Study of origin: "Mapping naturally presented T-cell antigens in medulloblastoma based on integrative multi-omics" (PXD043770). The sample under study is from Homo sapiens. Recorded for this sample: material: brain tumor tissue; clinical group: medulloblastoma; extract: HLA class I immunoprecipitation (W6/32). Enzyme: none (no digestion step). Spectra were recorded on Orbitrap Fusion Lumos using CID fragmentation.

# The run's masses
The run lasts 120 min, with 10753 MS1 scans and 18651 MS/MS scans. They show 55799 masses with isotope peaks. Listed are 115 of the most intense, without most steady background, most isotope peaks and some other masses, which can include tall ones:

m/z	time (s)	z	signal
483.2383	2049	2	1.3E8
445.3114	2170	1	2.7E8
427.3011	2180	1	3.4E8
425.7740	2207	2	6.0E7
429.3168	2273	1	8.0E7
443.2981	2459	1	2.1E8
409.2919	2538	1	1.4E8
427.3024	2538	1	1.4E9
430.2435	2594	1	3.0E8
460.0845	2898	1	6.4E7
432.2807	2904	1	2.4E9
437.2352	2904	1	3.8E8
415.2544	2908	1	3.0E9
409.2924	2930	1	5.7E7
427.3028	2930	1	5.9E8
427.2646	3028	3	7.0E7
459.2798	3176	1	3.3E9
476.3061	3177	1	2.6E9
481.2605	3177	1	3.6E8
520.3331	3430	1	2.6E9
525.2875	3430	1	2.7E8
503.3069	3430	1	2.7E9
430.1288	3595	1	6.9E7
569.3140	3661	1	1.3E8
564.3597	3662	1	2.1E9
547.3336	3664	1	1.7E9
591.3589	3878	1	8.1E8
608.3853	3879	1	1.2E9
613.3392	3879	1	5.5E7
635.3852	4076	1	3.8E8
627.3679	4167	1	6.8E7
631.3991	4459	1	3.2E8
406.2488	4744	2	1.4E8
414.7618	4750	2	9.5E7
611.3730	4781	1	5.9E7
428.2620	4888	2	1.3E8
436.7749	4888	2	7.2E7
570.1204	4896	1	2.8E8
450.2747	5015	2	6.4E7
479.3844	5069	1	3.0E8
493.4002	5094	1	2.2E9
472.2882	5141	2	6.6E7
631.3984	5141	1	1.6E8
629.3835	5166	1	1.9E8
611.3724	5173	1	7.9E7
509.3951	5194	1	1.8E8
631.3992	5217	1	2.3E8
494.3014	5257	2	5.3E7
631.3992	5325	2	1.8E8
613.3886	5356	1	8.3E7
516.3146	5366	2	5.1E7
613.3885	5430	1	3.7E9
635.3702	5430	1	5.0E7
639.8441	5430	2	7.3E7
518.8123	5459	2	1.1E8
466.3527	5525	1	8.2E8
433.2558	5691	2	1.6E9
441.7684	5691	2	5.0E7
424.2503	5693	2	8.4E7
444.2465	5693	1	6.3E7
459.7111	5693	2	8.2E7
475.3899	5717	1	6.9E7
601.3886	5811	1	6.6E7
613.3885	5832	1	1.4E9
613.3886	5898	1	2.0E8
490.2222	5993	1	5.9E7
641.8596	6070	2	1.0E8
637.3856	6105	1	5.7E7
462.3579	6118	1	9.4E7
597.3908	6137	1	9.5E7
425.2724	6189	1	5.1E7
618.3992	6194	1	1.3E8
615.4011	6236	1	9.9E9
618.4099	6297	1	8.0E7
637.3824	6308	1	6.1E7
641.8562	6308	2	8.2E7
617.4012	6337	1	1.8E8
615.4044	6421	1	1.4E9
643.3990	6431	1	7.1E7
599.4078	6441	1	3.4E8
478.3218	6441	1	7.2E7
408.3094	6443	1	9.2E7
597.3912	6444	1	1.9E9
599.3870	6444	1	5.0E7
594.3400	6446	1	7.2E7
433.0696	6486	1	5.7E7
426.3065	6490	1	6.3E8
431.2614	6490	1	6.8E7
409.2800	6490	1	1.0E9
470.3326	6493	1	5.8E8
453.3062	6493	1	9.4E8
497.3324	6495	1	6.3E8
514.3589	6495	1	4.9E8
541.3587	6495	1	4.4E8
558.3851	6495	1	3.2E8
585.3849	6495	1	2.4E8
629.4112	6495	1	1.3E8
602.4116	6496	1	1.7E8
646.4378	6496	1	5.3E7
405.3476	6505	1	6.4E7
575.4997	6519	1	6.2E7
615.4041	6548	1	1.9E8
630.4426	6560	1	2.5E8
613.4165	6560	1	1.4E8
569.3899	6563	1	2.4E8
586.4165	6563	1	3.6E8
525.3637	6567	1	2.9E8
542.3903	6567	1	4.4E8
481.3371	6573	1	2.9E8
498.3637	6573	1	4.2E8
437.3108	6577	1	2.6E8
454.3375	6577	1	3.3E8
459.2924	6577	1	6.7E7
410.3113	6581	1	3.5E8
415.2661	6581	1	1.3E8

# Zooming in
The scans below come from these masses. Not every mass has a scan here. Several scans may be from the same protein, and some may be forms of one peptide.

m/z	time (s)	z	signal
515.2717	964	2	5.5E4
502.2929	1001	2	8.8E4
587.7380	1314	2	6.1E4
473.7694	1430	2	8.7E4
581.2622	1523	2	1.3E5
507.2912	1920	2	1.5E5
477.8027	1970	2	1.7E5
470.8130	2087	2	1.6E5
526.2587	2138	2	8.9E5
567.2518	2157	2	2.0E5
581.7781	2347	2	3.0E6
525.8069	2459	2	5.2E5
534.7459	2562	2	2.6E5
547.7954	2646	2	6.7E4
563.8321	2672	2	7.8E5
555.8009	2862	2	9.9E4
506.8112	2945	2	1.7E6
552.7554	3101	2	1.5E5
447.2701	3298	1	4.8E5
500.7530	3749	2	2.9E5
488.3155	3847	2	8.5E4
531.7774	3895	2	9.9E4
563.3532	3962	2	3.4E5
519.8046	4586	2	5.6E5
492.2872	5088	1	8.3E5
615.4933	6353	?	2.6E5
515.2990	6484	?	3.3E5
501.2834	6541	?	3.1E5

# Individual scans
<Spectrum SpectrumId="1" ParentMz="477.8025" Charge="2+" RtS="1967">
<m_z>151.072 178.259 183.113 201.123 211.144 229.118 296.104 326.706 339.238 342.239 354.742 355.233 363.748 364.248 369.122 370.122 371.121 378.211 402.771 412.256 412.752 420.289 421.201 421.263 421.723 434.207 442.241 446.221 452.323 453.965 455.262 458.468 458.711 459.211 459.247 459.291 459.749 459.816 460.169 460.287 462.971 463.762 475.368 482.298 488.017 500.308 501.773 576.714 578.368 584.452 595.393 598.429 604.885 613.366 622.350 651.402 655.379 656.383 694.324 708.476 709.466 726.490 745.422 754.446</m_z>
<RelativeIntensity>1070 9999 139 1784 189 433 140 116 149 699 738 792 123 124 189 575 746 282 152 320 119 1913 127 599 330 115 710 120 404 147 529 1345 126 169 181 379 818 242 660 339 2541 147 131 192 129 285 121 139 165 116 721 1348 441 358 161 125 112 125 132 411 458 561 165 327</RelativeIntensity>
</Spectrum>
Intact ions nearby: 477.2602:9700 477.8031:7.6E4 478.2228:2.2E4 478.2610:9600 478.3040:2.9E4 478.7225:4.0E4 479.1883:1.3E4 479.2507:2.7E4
Plausible peptides:
#1 DLQKKPLL, 95%
Source protein: Prolyl endopeptidase-like (PREPL, Q4J6C6)
What each peak is:
  342.239 y3
  598.429 y5
  726.490 y6
  363.748 y6^2+
  420.289 y7^2+
  229.118 b2
  613.366 b5
  412.256 b7^2+
  452.323 y4-18
  709.466 y6-17
  355.233 y6-17^2+
  201.123 a2
  339.238 int KPL

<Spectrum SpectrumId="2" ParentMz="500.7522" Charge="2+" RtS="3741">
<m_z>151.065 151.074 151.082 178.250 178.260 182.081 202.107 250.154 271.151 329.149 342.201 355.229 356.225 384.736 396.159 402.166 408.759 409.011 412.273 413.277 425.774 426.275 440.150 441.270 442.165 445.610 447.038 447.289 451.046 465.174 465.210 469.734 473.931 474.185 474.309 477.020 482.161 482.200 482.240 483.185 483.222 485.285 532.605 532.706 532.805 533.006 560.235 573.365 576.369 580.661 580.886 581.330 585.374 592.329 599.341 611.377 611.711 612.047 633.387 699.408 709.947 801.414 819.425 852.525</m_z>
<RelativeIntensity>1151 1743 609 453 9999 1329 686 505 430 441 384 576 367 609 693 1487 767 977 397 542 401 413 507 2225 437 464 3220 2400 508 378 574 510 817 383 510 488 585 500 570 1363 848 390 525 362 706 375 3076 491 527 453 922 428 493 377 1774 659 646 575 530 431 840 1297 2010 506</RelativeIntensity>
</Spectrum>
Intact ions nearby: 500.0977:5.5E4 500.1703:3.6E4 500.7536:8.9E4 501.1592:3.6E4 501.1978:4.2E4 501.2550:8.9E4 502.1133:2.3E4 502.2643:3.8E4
Plausible peptides:
#1 LIDVGTGYY, 98%
Source protein: Prefoldin subunit 5 (PFDN5, Q99471)
What each peak is:
  182.081 y1
  402.166 y3
  560.235 y5
  342.201 b3
  441.270 b4
  599.341 b6
  819.425 b8
  581.330 b6-18
  801.414 b8-18
  413.277 a4

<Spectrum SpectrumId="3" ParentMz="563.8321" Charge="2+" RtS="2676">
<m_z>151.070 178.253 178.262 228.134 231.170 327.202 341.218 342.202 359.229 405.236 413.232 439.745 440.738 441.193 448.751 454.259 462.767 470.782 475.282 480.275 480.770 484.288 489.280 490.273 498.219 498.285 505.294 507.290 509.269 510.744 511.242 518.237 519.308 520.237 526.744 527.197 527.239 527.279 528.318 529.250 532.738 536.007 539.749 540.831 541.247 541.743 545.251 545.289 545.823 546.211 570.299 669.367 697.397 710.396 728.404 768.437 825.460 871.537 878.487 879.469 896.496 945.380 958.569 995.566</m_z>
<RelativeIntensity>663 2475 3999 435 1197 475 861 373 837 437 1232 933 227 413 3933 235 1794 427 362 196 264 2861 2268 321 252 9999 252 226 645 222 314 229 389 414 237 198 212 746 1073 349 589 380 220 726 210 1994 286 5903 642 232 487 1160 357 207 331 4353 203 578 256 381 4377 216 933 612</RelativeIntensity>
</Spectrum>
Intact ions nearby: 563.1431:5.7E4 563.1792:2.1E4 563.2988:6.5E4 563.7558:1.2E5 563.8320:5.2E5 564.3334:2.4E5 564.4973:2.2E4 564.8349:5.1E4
Plausible peptides:
#1 APSGTRVVQVL, 99%
Source protein: Protocadherin gamma-C3 (PCDHGC3, Q9UN70)
What each peak is:
  231.170 y2
  359.229 y3
  871.537 y8
  958.569 y9
  528.318 y10^2+
  570.299 b6
  669.367 b7
  768.437 b8
  896.496 b9
  448.751 b9^2+
  995.566 b10
  498.285 b10^2+
  341.218 y3-18
  342.202 y3-17
  470.782 y9-18^2+
  519.308 y10-18^2+
  878.487 b9-18
  879.469 b9-17
  439.745 b9-18^2+
  489.280 b10-18^2+
  228.134 a3
  327.202 int VVQ

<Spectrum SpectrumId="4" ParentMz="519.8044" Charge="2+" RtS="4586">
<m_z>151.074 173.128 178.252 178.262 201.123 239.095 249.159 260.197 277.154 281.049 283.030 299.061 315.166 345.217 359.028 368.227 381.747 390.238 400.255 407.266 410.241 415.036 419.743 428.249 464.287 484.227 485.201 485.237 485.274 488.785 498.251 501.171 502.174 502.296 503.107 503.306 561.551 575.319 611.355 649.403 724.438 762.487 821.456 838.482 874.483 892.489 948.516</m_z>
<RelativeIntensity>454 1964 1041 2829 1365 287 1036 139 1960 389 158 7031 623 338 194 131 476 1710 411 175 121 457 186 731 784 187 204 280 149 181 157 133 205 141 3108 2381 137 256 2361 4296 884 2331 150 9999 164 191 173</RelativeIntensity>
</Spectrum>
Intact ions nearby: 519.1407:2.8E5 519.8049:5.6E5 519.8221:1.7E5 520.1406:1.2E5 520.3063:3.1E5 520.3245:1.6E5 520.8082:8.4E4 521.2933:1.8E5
Plausible peptides:
#1 TVNIFGFLK, 99%
Source protein: Receptor-type tyrosine-protein phosphatase zeta (PTPRZ1, P23471)
What each peak is:
  260.197 y2
  407.266 y3
  464.287 y4
  611.355 y5
  724.438 y6
  838.482 y7
  419.743 y7^2+
  201.123 b2
  315.166 b3
  428.249 b4
  575.319 b5
  892.489 b8
  390.238 y3-17
  821.456 y7-17
  410.241 b4-18
  874.483 b8-18
  173.128 a2
  400.255 a4

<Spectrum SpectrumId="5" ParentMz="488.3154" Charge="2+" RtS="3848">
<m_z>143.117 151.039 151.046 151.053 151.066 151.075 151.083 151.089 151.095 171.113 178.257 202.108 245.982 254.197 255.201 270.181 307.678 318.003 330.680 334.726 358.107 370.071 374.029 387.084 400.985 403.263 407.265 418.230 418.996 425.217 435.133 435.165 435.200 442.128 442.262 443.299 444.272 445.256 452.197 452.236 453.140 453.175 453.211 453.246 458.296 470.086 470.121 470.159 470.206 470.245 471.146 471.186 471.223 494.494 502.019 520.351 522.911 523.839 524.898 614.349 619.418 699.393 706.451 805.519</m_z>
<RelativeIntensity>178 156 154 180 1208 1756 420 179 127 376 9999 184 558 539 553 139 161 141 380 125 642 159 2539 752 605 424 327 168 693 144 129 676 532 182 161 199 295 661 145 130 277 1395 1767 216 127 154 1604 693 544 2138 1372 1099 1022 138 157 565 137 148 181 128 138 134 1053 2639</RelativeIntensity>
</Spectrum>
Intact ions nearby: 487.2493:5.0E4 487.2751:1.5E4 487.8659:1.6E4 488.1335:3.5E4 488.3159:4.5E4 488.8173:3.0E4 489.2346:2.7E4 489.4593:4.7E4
Plausible peptides:
#1 AVVSVIFLK, 90%
Source protein: Protein O-mannosyl-transferase TMTC3 (TMTC3, Q6ZXV5)
What each peak is:
  407.265 y3
  520.351 y4
  619.418 y5
  706.451 y6
  805.519 y7
  403.263 y7^2+
  171.113 b2
  270.181 b3
  143.117 a2

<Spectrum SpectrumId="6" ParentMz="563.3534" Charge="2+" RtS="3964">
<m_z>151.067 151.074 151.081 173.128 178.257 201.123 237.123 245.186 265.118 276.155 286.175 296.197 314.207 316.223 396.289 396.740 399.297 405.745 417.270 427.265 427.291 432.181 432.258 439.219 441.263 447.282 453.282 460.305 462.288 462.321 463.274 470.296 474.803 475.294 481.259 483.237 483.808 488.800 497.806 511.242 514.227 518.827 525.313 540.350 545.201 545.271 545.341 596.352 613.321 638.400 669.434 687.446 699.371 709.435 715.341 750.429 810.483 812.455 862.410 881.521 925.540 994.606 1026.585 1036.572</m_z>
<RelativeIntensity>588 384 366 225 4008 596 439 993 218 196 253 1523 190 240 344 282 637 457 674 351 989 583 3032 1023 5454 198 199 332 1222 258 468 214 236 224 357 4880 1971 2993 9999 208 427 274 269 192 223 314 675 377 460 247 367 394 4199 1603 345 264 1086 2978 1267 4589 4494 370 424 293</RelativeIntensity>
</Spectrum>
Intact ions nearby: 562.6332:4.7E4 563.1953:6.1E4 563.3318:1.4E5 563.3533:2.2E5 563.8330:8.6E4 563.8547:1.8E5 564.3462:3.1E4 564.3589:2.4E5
Plausible peptides:
#1 APRTVALTALL, 99%
Source protein: HLA class II histocompatibility antigen, DP beta 1 chain (HLA-DPB1, P04440)
What each peak is:
  245.186 y2
  316.223 y3
  417.270 y4
  525.313 b5
  596.352 b6
  709.435 b7
  810.483 b8
  405.745 b8^2+
  881.521 b9
  441.263 b9^2+
  994.606 b10
  497.806 b10^2+
  518.827 y10-18^2+
  396.740 b8-18^2+
  432.258 b9-18^2+
  488.800 b10-18^2+
  286.175 int ALT
  638.400 int PRTVAL
Likely also present: VTIIFIYEK, charge 2, m/z 563.33; its peaks: b2 201.123, y2 276.155, b3 314.207, b4 427.291, y3 439.219, b6 687.446, y5 699.371, y6 812.455, y7 925.540, y8 1026.585

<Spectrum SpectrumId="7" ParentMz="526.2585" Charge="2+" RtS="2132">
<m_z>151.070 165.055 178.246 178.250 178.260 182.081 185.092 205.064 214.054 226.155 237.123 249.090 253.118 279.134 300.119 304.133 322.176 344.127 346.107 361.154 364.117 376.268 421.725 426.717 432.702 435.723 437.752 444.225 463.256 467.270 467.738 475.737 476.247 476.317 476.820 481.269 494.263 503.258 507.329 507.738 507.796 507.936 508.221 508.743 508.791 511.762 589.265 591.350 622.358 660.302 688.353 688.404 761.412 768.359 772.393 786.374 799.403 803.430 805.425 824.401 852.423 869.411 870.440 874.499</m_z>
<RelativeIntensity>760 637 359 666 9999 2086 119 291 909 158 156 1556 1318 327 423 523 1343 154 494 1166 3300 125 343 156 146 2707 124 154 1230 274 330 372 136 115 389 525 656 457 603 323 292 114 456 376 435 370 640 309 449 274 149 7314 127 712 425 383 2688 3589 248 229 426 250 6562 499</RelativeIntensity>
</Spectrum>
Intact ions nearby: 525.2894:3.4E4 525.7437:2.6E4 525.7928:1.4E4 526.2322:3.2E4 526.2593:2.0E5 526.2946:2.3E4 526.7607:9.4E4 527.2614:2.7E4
Plausible peptides:
#1 TM[Oxidation]DPKPLAY, 99%
Source protein: Lysosomal cholesterol signaling protein (GPR155, Q7Z3F1)
What each peak is:
  182.081 y1
  253.118 y2
  463.256 y4
  591.350 y5
  688.404 y6
  803.430 y7
  475.737 y8^2+
  249.090 b2
  364.117 b3
  589.265 b5
  799.403 b7
  870.440 b8
  435.723 b8^2+
  185.092 b2-64
  300.119 b3-64
  346.107 b3-18
  852.423 b8-18
  426.717 b8-18^2+
  494.263 prec-64^2+
  226.155 int PK
  507.329 int PKPLA

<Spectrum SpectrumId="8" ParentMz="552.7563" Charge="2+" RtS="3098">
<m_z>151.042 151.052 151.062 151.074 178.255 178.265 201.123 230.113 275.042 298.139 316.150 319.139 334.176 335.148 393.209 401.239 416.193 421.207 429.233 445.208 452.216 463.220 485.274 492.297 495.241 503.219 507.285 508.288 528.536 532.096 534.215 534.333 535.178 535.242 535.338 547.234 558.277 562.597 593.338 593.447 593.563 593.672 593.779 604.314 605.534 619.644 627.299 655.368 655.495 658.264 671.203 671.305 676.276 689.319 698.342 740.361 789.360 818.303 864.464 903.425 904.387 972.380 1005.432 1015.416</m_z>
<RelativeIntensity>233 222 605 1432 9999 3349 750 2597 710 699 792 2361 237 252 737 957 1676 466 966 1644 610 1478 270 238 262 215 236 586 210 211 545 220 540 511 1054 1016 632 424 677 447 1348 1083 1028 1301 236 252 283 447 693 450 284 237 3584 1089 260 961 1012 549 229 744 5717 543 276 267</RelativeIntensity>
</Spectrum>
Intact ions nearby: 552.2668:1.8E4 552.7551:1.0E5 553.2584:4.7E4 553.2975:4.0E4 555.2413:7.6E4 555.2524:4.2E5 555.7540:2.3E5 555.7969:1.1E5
Plausible peptides:
#1 VTDLEMPHY, 99%
Source protein: Receptor-type tyrosine-protein phosphatase zeta (PTPRZ1, P23471)
What each peak is:
  319.139 y2
  416.193 y3
  547.234 y4
  676.276 y5
  789.360 y6
  904.387 y7
  1005.432 y8
  503.219 y8^2+
  201.123 b2
  316.150 b3
  429.233 b4
  558.277 b5
  689.319 b6
  658.264 y5-18
  298.139 b3-18
  671.305 b6-18
  401.239 a4

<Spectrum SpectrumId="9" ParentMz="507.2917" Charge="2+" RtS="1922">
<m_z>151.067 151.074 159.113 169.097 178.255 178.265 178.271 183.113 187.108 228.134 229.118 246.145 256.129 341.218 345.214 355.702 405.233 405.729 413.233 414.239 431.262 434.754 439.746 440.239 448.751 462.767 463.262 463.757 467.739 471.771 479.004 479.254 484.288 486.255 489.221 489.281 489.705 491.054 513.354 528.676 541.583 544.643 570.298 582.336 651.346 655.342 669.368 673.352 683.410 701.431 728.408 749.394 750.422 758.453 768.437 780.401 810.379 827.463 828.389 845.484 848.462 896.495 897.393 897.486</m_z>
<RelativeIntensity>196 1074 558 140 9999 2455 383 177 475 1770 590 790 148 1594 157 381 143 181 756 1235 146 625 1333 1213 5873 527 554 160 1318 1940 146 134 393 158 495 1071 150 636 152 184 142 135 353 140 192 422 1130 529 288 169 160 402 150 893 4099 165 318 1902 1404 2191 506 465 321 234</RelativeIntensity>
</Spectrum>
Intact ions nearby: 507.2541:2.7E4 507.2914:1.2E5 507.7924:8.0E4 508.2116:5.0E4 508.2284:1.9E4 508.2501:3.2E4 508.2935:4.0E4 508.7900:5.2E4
Against scan 3, the neutral mass is about 113.08 Da lighter. Recurring here: scan 3's b6, b7, b8, b9 and b9^2+. Moved by the same mass, divided by the ion's charge: that scan's y3 to 246.145 (y2 here), y8 to 758.453 (y7 here), y9 to 845.484 (y8 here), y10^2+ to 471.771 (y9^2+ here).
Plausible peptides:
#1 APSGTRVVQV, 99%
Source protein: Protocadherin gamma-C3 (PCDHGC3, Q9UN70)
What each peak is:
  246.145 y2
  345.214 y3
  701.431 y6
  758.453 y7
  845.484 y8
  471.771 y9^2+
  169.097 b2
  256.129 b3
  570.298 b6
  669.368 b7
  768.437 b8
  896.495 b9
  448.751 b9^2+
  229.118 y2-17
  414.239 y8-18^2+
  462.767 y9-18^2+
  463.262 y9-17^2+
  750.422 b8-18
  439.746 b9-18^2+
  440.239 b9-17^2+
  228.134 a3

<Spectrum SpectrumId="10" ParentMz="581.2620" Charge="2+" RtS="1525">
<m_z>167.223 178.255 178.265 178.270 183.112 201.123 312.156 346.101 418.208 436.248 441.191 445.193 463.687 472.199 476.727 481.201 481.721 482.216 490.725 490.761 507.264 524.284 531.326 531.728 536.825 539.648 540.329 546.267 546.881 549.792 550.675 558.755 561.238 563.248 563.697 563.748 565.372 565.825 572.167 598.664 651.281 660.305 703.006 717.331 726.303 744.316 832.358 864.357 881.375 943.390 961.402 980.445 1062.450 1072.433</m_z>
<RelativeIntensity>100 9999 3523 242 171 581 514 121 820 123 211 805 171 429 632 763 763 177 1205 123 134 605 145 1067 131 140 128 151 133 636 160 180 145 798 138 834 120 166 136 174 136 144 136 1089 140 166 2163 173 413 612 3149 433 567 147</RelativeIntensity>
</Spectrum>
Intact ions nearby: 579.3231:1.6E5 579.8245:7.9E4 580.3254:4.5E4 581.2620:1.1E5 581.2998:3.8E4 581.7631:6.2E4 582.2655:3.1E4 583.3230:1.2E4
Plausible peptides:
#1 VTEDGNQHVY, 99%
Source protein: Pyridine nucleotide-disulfide oxidoreductase domain-containing protein 1 (PYROXD1, Q8WU10)
What each peak is:
  418.208 y3
  546.267 y4
  660.305 y5
  717.331 y6
  832.358 y7
  961.402 y8
  481.201 y8^2+
  1062.450 y9
  531.728 y9^2+
  201.123 b2
  445.193 b4
  744.316 b7
  881.375 b8
  441.191 b8^2+
  980.445 b9
  490.725 b9^2+
  943.390 y8-18
  472.199 y8-18^2+
  183.112 b2-18
  312.156 b3-18
  726.303 b7-18
  481.721 b9-18^2+
  482.216 b9-17^2+

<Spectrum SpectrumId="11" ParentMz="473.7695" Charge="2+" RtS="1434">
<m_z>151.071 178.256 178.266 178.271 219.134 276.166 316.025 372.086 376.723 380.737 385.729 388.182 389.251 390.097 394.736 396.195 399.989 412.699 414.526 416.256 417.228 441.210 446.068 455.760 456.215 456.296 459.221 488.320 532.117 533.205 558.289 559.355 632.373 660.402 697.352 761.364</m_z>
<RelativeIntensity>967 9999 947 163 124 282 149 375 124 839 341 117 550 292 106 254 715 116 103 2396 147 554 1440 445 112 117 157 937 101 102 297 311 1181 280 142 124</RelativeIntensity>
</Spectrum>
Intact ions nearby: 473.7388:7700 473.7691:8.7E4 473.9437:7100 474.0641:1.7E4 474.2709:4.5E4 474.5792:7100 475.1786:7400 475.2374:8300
Plausible peptides:
#1 GTQTAVITR, 99%
Source protein: Protein FAM83D (FAM83D, Q9H4H8)
What each peak is:
  276.166 y2
  389.251 y3
  488.320 y4
  559.355 y5
  660.402 y6
  394.736 y7^2+
  388.182 b4
  459.221 b5
  558.289 b6
  385.729 y7-18^2+
  441.210 b5-18

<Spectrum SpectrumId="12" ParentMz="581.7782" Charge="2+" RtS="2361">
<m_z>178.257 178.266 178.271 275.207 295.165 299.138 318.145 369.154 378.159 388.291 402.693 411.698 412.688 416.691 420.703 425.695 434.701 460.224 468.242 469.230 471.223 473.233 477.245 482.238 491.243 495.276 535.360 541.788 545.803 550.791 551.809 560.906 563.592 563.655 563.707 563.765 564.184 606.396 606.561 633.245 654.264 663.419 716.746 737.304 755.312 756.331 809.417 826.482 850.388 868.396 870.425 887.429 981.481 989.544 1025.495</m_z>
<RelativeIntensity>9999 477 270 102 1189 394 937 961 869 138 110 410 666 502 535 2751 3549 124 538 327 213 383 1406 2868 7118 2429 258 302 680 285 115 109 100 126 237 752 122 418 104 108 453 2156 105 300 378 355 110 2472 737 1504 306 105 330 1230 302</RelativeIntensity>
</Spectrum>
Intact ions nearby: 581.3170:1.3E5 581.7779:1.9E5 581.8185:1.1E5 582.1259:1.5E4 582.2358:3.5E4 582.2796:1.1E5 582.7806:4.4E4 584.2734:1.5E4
Plausible peptides:
#1 HSEYHTLLY, 99%
Source protein: Histone deacetylase 5 (HDAC5, Q9UQL6)
What each peak is:
  295.165 y2
  809.417 y6
  1025.495 y8
  654.264 b5
  755.312 b6
  378.159 b6^2+
  868.396 b7
  434.701 b7^2+
  981.481 b8
  491.243 b8^2+
  737.304 b6-18
  369.154 b6-18^2+
  850.388 b7-18
  425.695 b7-18^2+
  482.238 b8-18^2+

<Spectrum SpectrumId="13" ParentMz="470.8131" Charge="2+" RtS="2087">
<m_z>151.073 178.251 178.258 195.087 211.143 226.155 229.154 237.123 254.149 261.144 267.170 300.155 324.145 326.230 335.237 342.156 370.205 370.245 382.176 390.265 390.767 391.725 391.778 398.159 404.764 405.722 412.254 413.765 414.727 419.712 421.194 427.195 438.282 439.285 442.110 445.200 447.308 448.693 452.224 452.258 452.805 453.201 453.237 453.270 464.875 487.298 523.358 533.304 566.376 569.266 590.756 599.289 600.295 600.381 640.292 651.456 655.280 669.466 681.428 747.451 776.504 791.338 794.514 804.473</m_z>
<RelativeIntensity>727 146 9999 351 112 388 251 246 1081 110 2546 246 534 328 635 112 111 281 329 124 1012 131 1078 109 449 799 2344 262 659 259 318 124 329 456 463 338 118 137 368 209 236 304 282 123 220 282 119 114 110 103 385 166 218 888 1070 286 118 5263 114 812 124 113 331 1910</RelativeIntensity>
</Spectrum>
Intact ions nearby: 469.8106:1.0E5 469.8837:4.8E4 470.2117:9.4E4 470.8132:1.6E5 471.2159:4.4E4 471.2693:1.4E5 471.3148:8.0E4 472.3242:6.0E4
Plausible peptides:
#1 GTLPAKLLK, 99%
Source protein: Prostaglandin reductase 3 (PTGR3, Q8N4Q0)
What each peak is:
  669.466 y6
  335.237 y6^2+
  391.778 y7^2+
  681.428 b7
  794.514 b8
  254.149 b3-18
  776.504 b8-18
  523.358 int PAKLL

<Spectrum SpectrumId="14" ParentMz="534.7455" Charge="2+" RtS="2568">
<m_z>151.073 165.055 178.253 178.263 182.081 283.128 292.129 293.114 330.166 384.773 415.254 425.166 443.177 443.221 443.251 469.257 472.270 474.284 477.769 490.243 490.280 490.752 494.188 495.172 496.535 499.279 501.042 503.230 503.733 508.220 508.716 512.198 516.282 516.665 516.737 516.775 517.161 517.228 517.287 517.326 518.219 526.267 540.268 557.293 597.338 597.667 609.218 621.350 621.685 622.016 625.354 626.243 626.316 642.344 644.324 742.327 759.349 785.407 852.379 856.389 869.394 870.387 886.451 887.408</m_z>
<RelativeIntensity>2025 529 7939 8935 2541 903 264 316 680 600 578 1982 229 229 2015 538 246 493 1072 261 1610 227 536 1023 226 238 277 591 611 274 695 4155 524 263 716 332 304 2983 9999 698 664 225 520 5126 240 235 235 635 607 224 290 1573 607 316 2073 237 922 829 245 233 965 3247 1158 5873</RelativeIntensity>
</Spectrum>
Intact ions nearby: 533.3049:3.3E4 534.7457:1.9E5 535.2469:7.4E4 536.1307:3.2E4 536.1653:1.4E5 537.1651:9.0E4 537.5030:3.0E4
Plausible peptides:
#1 ITDLNSDQY, 99%
Source protein: Sphingomyelin synthase-related protein 1 (SAMD8, Q96LT4)
What each peak is:
  182.081 y1
  425.166 y3
  512.198 y4
  626.243 y5
  330.166 b3
  443.251 b4
  557.293 b5
  644.324 b6
  759.349 b7
  887.408 b8
  292.129 y2-18
  293.114 y2-17
  494.188 y4-18
  495.172 y4-17
  609.218 y5-17
  540.268 b5-17
  626.316 b6-18
  742.327 b7-17
  869.394 b8-18
  870.387 b8-17
  415.254 a4

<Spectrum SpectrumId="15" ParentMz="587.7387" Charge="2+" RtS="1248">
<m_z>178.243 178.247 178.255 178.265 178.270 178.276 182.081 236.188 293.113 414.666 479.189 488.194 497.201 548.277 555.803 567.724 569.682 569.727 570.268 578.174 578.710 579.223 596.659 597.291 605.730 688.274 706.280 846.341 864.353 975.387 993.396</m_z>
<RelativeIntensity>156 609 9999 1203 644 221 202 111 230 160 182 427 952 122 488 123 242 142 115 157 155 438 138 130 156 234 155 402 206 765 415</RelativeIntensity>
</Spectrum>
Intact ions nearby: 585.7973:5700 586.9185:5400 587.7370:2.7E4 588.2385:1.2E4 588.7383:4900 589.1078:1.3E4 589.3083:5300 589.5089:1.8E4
Plausible peptides: unassigned

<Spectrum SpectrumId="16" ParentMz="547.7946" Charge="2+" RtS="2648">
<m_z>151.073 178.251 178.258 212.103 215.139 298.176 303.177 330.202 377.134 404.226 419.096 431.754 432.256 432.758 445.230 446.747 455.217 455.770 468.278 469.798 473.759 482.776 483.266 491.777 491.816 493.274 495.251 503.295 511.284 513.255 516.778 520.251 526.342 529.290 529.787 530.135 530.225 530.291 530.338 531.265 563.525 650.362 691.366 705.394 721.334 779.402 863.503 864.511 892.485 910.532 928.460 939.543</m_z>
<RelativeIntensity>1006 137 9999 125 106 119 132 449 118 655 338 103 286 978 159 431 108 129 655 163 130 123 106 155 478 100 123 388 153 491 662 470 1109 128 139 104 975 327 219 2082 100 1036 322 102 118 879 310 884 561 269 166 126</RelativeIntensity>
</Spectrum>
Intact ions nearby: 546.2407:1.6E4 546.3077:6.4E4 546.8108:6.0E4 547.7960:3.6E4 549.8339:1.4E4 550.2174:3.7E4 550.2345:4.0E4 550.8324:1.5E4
Plausible peptides:
#1 TTIEFVTQR, 99%
Source protein: Glutamate receptor ionotropic, kainate 2 (GRIK2, Q13002)
What each peak is:
  303.177 y2
  404.226 y3
  503.295 y4
  650.362 y5
  779.402 y6
  892.485 y7
  446.747 y7^2+
  445.230 b4
  691.366 b6
  298.176 b3-18

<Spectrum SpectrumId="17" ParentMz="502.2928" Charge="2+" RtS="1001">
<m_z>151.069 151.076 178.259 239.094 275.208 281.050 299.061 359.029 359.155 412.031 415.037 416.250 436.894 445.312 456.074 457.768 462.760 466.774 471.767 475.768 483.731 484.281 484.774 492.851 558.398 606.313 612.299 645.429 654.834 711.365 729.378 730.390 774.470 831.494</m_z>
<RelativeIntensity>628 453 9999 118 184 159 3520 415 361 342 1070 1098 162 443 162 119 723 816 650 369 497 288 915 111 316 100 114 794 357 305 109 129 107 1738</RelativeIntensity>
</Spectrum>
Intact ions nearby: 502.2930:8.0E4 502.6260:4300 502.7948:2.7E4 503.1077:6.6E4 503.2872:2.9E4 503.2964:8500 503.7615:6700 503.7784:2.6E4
Plausible peptides:
#1 ATGESIAVKK, 99%
Source protein: Protein artemis (DCLRE1C, Q96SD1)
What each peak is:
  275.208 y2
  445.312 y4
  558.398 y5
  645.429 y6
  774.470 y7
  831.494 y8
  416.250 y8^2+
  466.774 y9^2+
  359.155 b4
  729.378 b8
  457.768 y9-18^2+
  612.299 b7-18
  711.365 b8-18

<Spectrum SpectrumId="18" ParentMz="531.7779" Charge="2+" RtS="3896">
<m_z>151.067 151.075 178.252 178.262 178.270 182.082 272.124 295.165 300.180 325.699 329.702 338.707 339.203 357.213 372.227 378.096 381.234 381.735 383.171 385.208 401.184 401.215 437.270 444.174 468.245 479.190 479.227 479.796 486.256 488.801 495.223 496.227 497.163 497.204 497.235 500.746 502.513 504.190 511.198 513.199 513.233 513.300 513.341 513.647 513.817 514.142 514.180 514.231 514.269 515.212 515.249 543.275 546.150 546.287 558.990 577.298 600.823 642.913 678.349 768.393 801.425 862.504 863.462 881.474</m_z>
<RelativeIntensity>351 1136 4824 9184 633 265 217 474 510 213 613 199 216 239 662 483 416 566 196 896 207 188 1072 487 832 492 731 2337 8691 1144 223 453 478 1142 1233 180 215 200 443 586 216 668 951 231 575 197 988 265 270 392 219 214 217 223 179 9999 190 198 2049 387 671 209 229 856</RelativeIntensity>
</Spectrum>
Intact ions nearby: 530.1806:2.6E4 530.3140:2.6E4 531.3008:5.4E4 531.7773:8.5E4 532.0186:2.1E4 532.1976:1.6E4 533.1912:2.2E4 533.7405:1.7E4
Plausible peptides:
#1 GVDLTGPQLY, 99%
Source protein: Proteasome subunit beta type-10 (PSMB10, P40306)
What each peak is:
  182.082 y1
  295.165 y2
  577.298 y5
  678.349 y6
  272.124 b3
  385.208 b4
  486.256 b5
  543.275 b6
  768.393 b8
  881.474 b9
  468.245 b5-18
  863.462 b9-18
  357.213 a4
  339.203 int PQL

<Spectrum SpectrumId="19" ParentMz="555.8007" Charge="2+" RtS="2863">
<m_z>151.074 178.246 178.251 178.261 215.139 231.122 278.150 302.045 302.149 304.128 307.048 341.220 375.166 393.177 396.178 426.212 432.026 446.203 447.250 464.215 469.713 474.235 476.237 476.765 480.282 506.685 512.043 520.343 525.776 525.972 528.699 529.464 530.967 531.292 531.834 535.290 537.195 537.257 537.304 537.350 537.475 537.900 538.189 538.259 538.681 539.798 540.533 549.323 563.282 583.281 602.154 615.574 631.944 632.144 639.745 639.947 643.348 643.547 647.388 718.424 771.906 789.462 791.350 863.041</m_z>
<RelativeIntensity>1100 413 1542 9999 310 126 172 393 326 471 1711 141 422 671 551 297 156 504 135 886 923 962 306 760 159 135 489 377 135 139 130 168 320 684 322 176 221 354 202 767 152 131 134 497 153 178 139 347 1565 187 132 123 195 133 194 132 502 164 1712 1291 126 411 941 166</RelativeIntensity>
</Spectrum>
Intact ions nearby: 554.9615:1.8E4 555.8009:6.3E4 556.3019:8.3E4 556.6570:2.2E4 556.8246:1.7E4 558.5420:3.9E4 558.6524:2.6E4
Plausible peptides:
#1 ASYAAVPLYR, 99%
Source protein: Cytochrome c oxidase assembly protein COX11, mitochondrial (COX11, Q9Y6N1)
What each peak is:
  647.388 y5
  718.424 y6
  789.462 y7
  476.765 y8^2+
  393.177 b4
  464.215 b5
  563.282 b6
  531.292 y4-17
  304.128 b3-18
  375.166 b4-18
  446.203 b5-18
  535.290 a6

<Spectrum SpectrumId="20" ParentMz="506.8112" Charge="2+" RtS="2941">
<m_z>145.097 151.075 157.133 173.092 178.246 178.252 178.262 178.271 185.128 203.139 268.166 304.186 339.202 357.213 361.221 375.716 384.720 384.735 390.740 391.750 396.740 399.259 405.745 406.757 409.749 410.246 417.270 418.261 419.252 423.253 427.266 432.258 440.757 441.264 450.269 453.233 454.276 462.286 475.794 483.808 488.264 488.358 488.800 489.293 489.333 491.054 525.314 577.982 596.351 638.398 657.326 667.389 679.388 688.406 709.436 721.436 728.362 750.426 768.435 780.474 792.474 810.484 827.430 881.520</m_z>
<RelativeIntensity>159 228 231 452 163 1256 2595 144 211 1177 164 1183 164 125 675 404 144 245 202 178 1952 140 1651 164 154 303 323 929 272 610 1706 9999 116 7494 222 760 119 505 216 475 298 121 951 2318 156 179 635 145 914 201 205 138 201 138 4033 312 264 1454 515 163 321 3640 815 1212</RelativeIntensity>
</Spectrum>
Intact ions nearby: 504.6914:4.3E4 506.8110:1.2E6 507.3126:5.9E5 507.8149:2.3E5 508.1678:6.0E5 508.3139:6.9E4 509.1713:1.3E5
Compared with scan 6, this peptide measures about 113.08 Da lighter. Shared peaks include that scan's b5, b6, b7, b8, b8^2+, b9 and b9^2+. Shifted by that mass: scan 6's y3 to 203.139 (y2 here), y4 to 304.186 (y3 here).
Plausible peptides:
#1 APRTVALTAL, 99%
Source protein: HLA class II histocompatibility antigen, DP beta 1 chain (HLA-DPB1, P04440)
What each peak is:
  203.139 y2
  304.186 y3
  417.270 y4
  525.314 b5
  596.351 b6
  709.436 b7
  810.484 b8
  405.745 b8^2+
  881.520 b9
  441.264 b9^2+
  185.128 y2-18
  399.259 y4-18
  462.286 y9-18^2+
  792.474 b8-18
  396.740 b8-18^2+
  432.258 b9-18^2+
  145.097 int TA-28
  173.092 int TA
  357.213 int ALTA
  454.276 int PRTV
  638.398 int PRTVAL

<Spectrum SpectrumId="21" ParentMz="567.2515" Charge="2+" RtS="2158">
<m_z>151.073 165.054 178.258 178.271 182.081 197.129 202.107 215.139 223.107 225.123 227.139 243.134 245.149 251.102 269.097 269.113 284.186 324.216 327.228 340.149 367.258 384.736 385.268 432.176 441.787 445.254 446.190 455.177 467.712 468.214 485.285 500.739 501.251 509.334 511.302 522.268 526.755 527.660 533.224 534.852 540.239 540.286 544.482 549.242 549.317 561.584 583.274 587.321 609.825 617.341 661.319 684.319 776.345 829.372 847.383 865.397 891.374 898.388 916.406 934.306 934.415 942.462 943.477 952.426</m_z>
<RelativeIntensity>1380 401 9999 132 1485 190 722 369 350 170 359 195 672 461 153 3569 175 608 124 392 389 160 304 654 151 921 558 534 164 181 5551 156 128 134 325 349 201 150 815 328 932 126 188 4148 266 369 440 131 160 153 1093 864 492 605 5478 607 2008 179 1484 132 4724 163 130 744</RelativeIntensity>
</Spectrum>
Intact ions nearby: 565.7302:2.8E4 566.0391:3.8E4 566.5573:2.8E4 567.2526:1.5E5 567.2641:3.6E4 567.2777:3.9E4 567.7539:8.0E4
Plausible peptides:
#1 EIDDKTYSY, 99%
Source protein: Protein SLFN14 (SLFN14, P0C7P3)
What each peak is:
  182.081 y1
  269.113 y2
  432.176 y3
  533.224 y4
  661.319 y5
  776.345 y6
  891.374 y7
  446.190 y7^2+
  243.134 b2
  865.397 b7
  952.426 b8
  251.102 y2-18
  225.123 b2-18
  340.149 b3-18
  455.177 b4-18
  583.274 b5-18
  684.319 b6-18
  847.383 b7-18
  934.415 b8-18
  467.712 b8-18^2+
  215.139 a2
  468.214 b8-18^2+ isotope

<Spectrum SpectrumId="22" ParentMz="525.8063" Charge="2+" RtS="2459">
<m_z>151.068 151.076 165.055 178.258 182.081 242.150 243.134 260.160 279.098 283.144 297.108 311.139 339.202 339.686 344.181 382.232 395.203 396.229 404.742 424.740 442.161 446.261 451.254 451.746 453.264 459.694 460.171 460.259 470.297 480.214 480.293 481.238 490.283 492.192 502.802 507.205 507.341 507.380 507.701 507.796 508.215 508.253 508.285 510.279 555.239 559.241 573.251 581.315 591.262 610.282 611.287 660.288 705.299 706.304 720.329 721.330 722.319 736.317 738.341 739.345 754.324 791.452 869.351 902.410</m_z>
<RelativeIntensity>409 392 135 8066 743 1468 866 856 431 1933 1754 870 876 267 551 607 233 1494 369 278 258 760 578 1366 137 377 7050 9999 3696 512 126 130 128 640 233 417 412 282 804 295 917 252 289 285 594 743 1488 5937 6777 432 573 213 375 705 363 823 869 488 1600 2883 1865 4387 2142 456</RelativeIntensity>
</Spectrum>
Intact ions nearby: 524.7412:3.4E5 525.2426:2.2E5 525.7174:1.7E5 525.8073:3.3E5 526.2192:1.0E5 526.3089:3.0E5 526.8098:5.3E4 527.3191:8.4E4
Plausible peptides:
#1 APRAGQPLQL, 99%
Source protein: 3-mercaptopyruvate sulfurtransferase (MPST, P25325)
What each peak is:
  260.160 y2
  470.297 y4
  490.283 y9^2+
  581.315 b6
  339.686 b7^2+
  791.452 b8
  460.259 b9^2+
  242.150 y2-18
  243.134 y2-17
  451.254 b9-18^2+
  451.746 b9-17^2+
  339.202 int QPL
  510.279 int PRAGQ
Likely also present: TSDSTVYDY, charge 2, m/z 525.72; its peaks: y1 182.081, y2 297.108, y3 460.171, b5 492.192, y4 559.241, b6 591.262, y5 660.288, b7 754.324, b8 869.351

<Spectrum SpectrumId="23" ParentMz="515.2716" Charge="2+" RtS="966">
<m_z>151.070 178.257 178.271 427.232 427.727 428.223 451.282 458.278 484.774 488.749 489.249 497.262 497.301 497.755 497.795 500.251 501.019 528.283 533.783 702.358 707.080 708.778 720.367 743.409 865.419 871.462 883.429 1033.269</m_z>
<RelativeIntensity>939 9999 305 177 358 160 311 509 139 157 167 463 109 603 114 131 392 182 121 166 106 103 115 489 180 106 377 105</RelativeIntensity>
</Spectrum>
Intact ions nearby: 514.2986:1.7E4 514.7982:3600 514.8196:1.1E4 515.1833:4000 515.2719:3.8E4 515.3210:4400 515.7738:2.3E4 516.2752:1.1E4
Plausible peptides:
#1 GTQSKAFYK, 90%
Source protein: Synaptobrevin homolog YKT6 (YKT6, O15498)
What each peak is:
  528.283 y4
  743.409 y6
  871.462 y7
  720.367 b7
  883.429 b8
  427.232 y7-18^2+
  427.727 y7-17^2+
  702.358 b7-18
  865.419 b8-18

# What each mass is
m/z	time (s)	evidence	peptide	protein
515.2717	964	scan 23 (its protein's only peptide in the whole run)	GTQSKAFYK	YKT6 (rests on one peptide)
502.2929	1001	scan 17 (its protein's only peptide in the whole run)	ATGESIAVKK	DCLRE1C (rests on one peptide)
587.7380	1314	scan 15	not assigned	-
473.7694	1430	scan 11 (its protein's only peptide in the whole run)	GTQTAVITR	FAM83D (rests on one peptide)
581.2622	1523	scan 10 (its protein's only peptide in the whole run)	VTEDGNQHVY	PYROXD1 (rests on one peptide)
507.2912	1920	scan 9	APSGTRVVQV	PCDHGC3
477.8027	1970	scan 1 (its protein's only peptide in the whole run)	DLQKKPLL	PREPL (rests on one peptide)
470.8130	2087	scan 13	GTLPAKLLK	PTGR3
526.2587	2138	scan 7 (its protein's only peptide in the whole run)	TM[Oxidation]DPKPLAY	GPR155 (rests on one peptide)
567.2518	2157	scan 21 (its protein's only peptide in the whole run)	EIDDKTYSY	SLFN14 (rests on one peptide)
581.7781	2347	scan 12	HSEYHTLLY	HDAC5
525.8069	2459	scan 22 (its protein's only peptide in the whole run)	APRAGQPLQL	MPST (rests on one peptide)
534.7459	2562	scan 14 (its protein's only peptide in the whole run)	ITDLNSDQY	SAMD8 (rests on one peptide)
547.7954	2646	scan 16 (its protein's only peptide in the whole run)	TTIEFVTQR	GRIK2 (rests on one peptide)
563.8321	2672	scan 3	APSGTRVVQVL	PCDHGC3
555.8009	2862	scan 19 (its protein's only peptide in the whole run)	ASYAAVPLYR	COX11 (rests on one peptide)
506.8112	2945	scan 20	APRTVALTAL	HLA-DPB1
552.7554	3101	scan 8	VTDLEMPHY	PTPRZ1
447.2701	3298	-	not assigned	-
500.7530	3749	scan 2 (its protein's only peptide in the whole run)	LIDVGTGYY	PFDN5 (rests on one peptide)
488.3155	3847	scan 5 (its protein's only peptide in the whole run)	AVVSVIFLK	TMTC3 (rests on one peptide)
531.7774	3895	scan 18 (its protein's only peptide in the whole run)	GVDLTGPQLY	PSMB10 (rests on one peptide)
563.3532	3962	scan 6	APRTVALTALL	HLA-DPB1
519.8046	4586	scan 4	TVNIFGFLK	PTPRZ1
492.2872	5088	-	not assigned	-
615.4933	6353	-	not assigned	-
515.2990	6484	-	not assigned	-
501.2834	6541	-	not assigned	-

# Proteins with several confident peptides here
- Scans 3 and 9: 2 peptides of Protocadherin gamma-C3 (PCDHGC3, Q9UN70). These scans cover residues 257-267 of its 934 residues.
- Scans 4 and 8: 2 peptides of Receptor-type tyrosine-protein phosphatase zeta (PTPRZ1, P23471). These scans cover residues 705-713 and 1958-1966 of its 2315 residues.
- Scans 6 and 20: 2 peptides of HLA class II histocompatibility antigen, DP beta 1 chain (HLA-DPB1, P04440). These scans cover residues 9-19 of its 258 residues.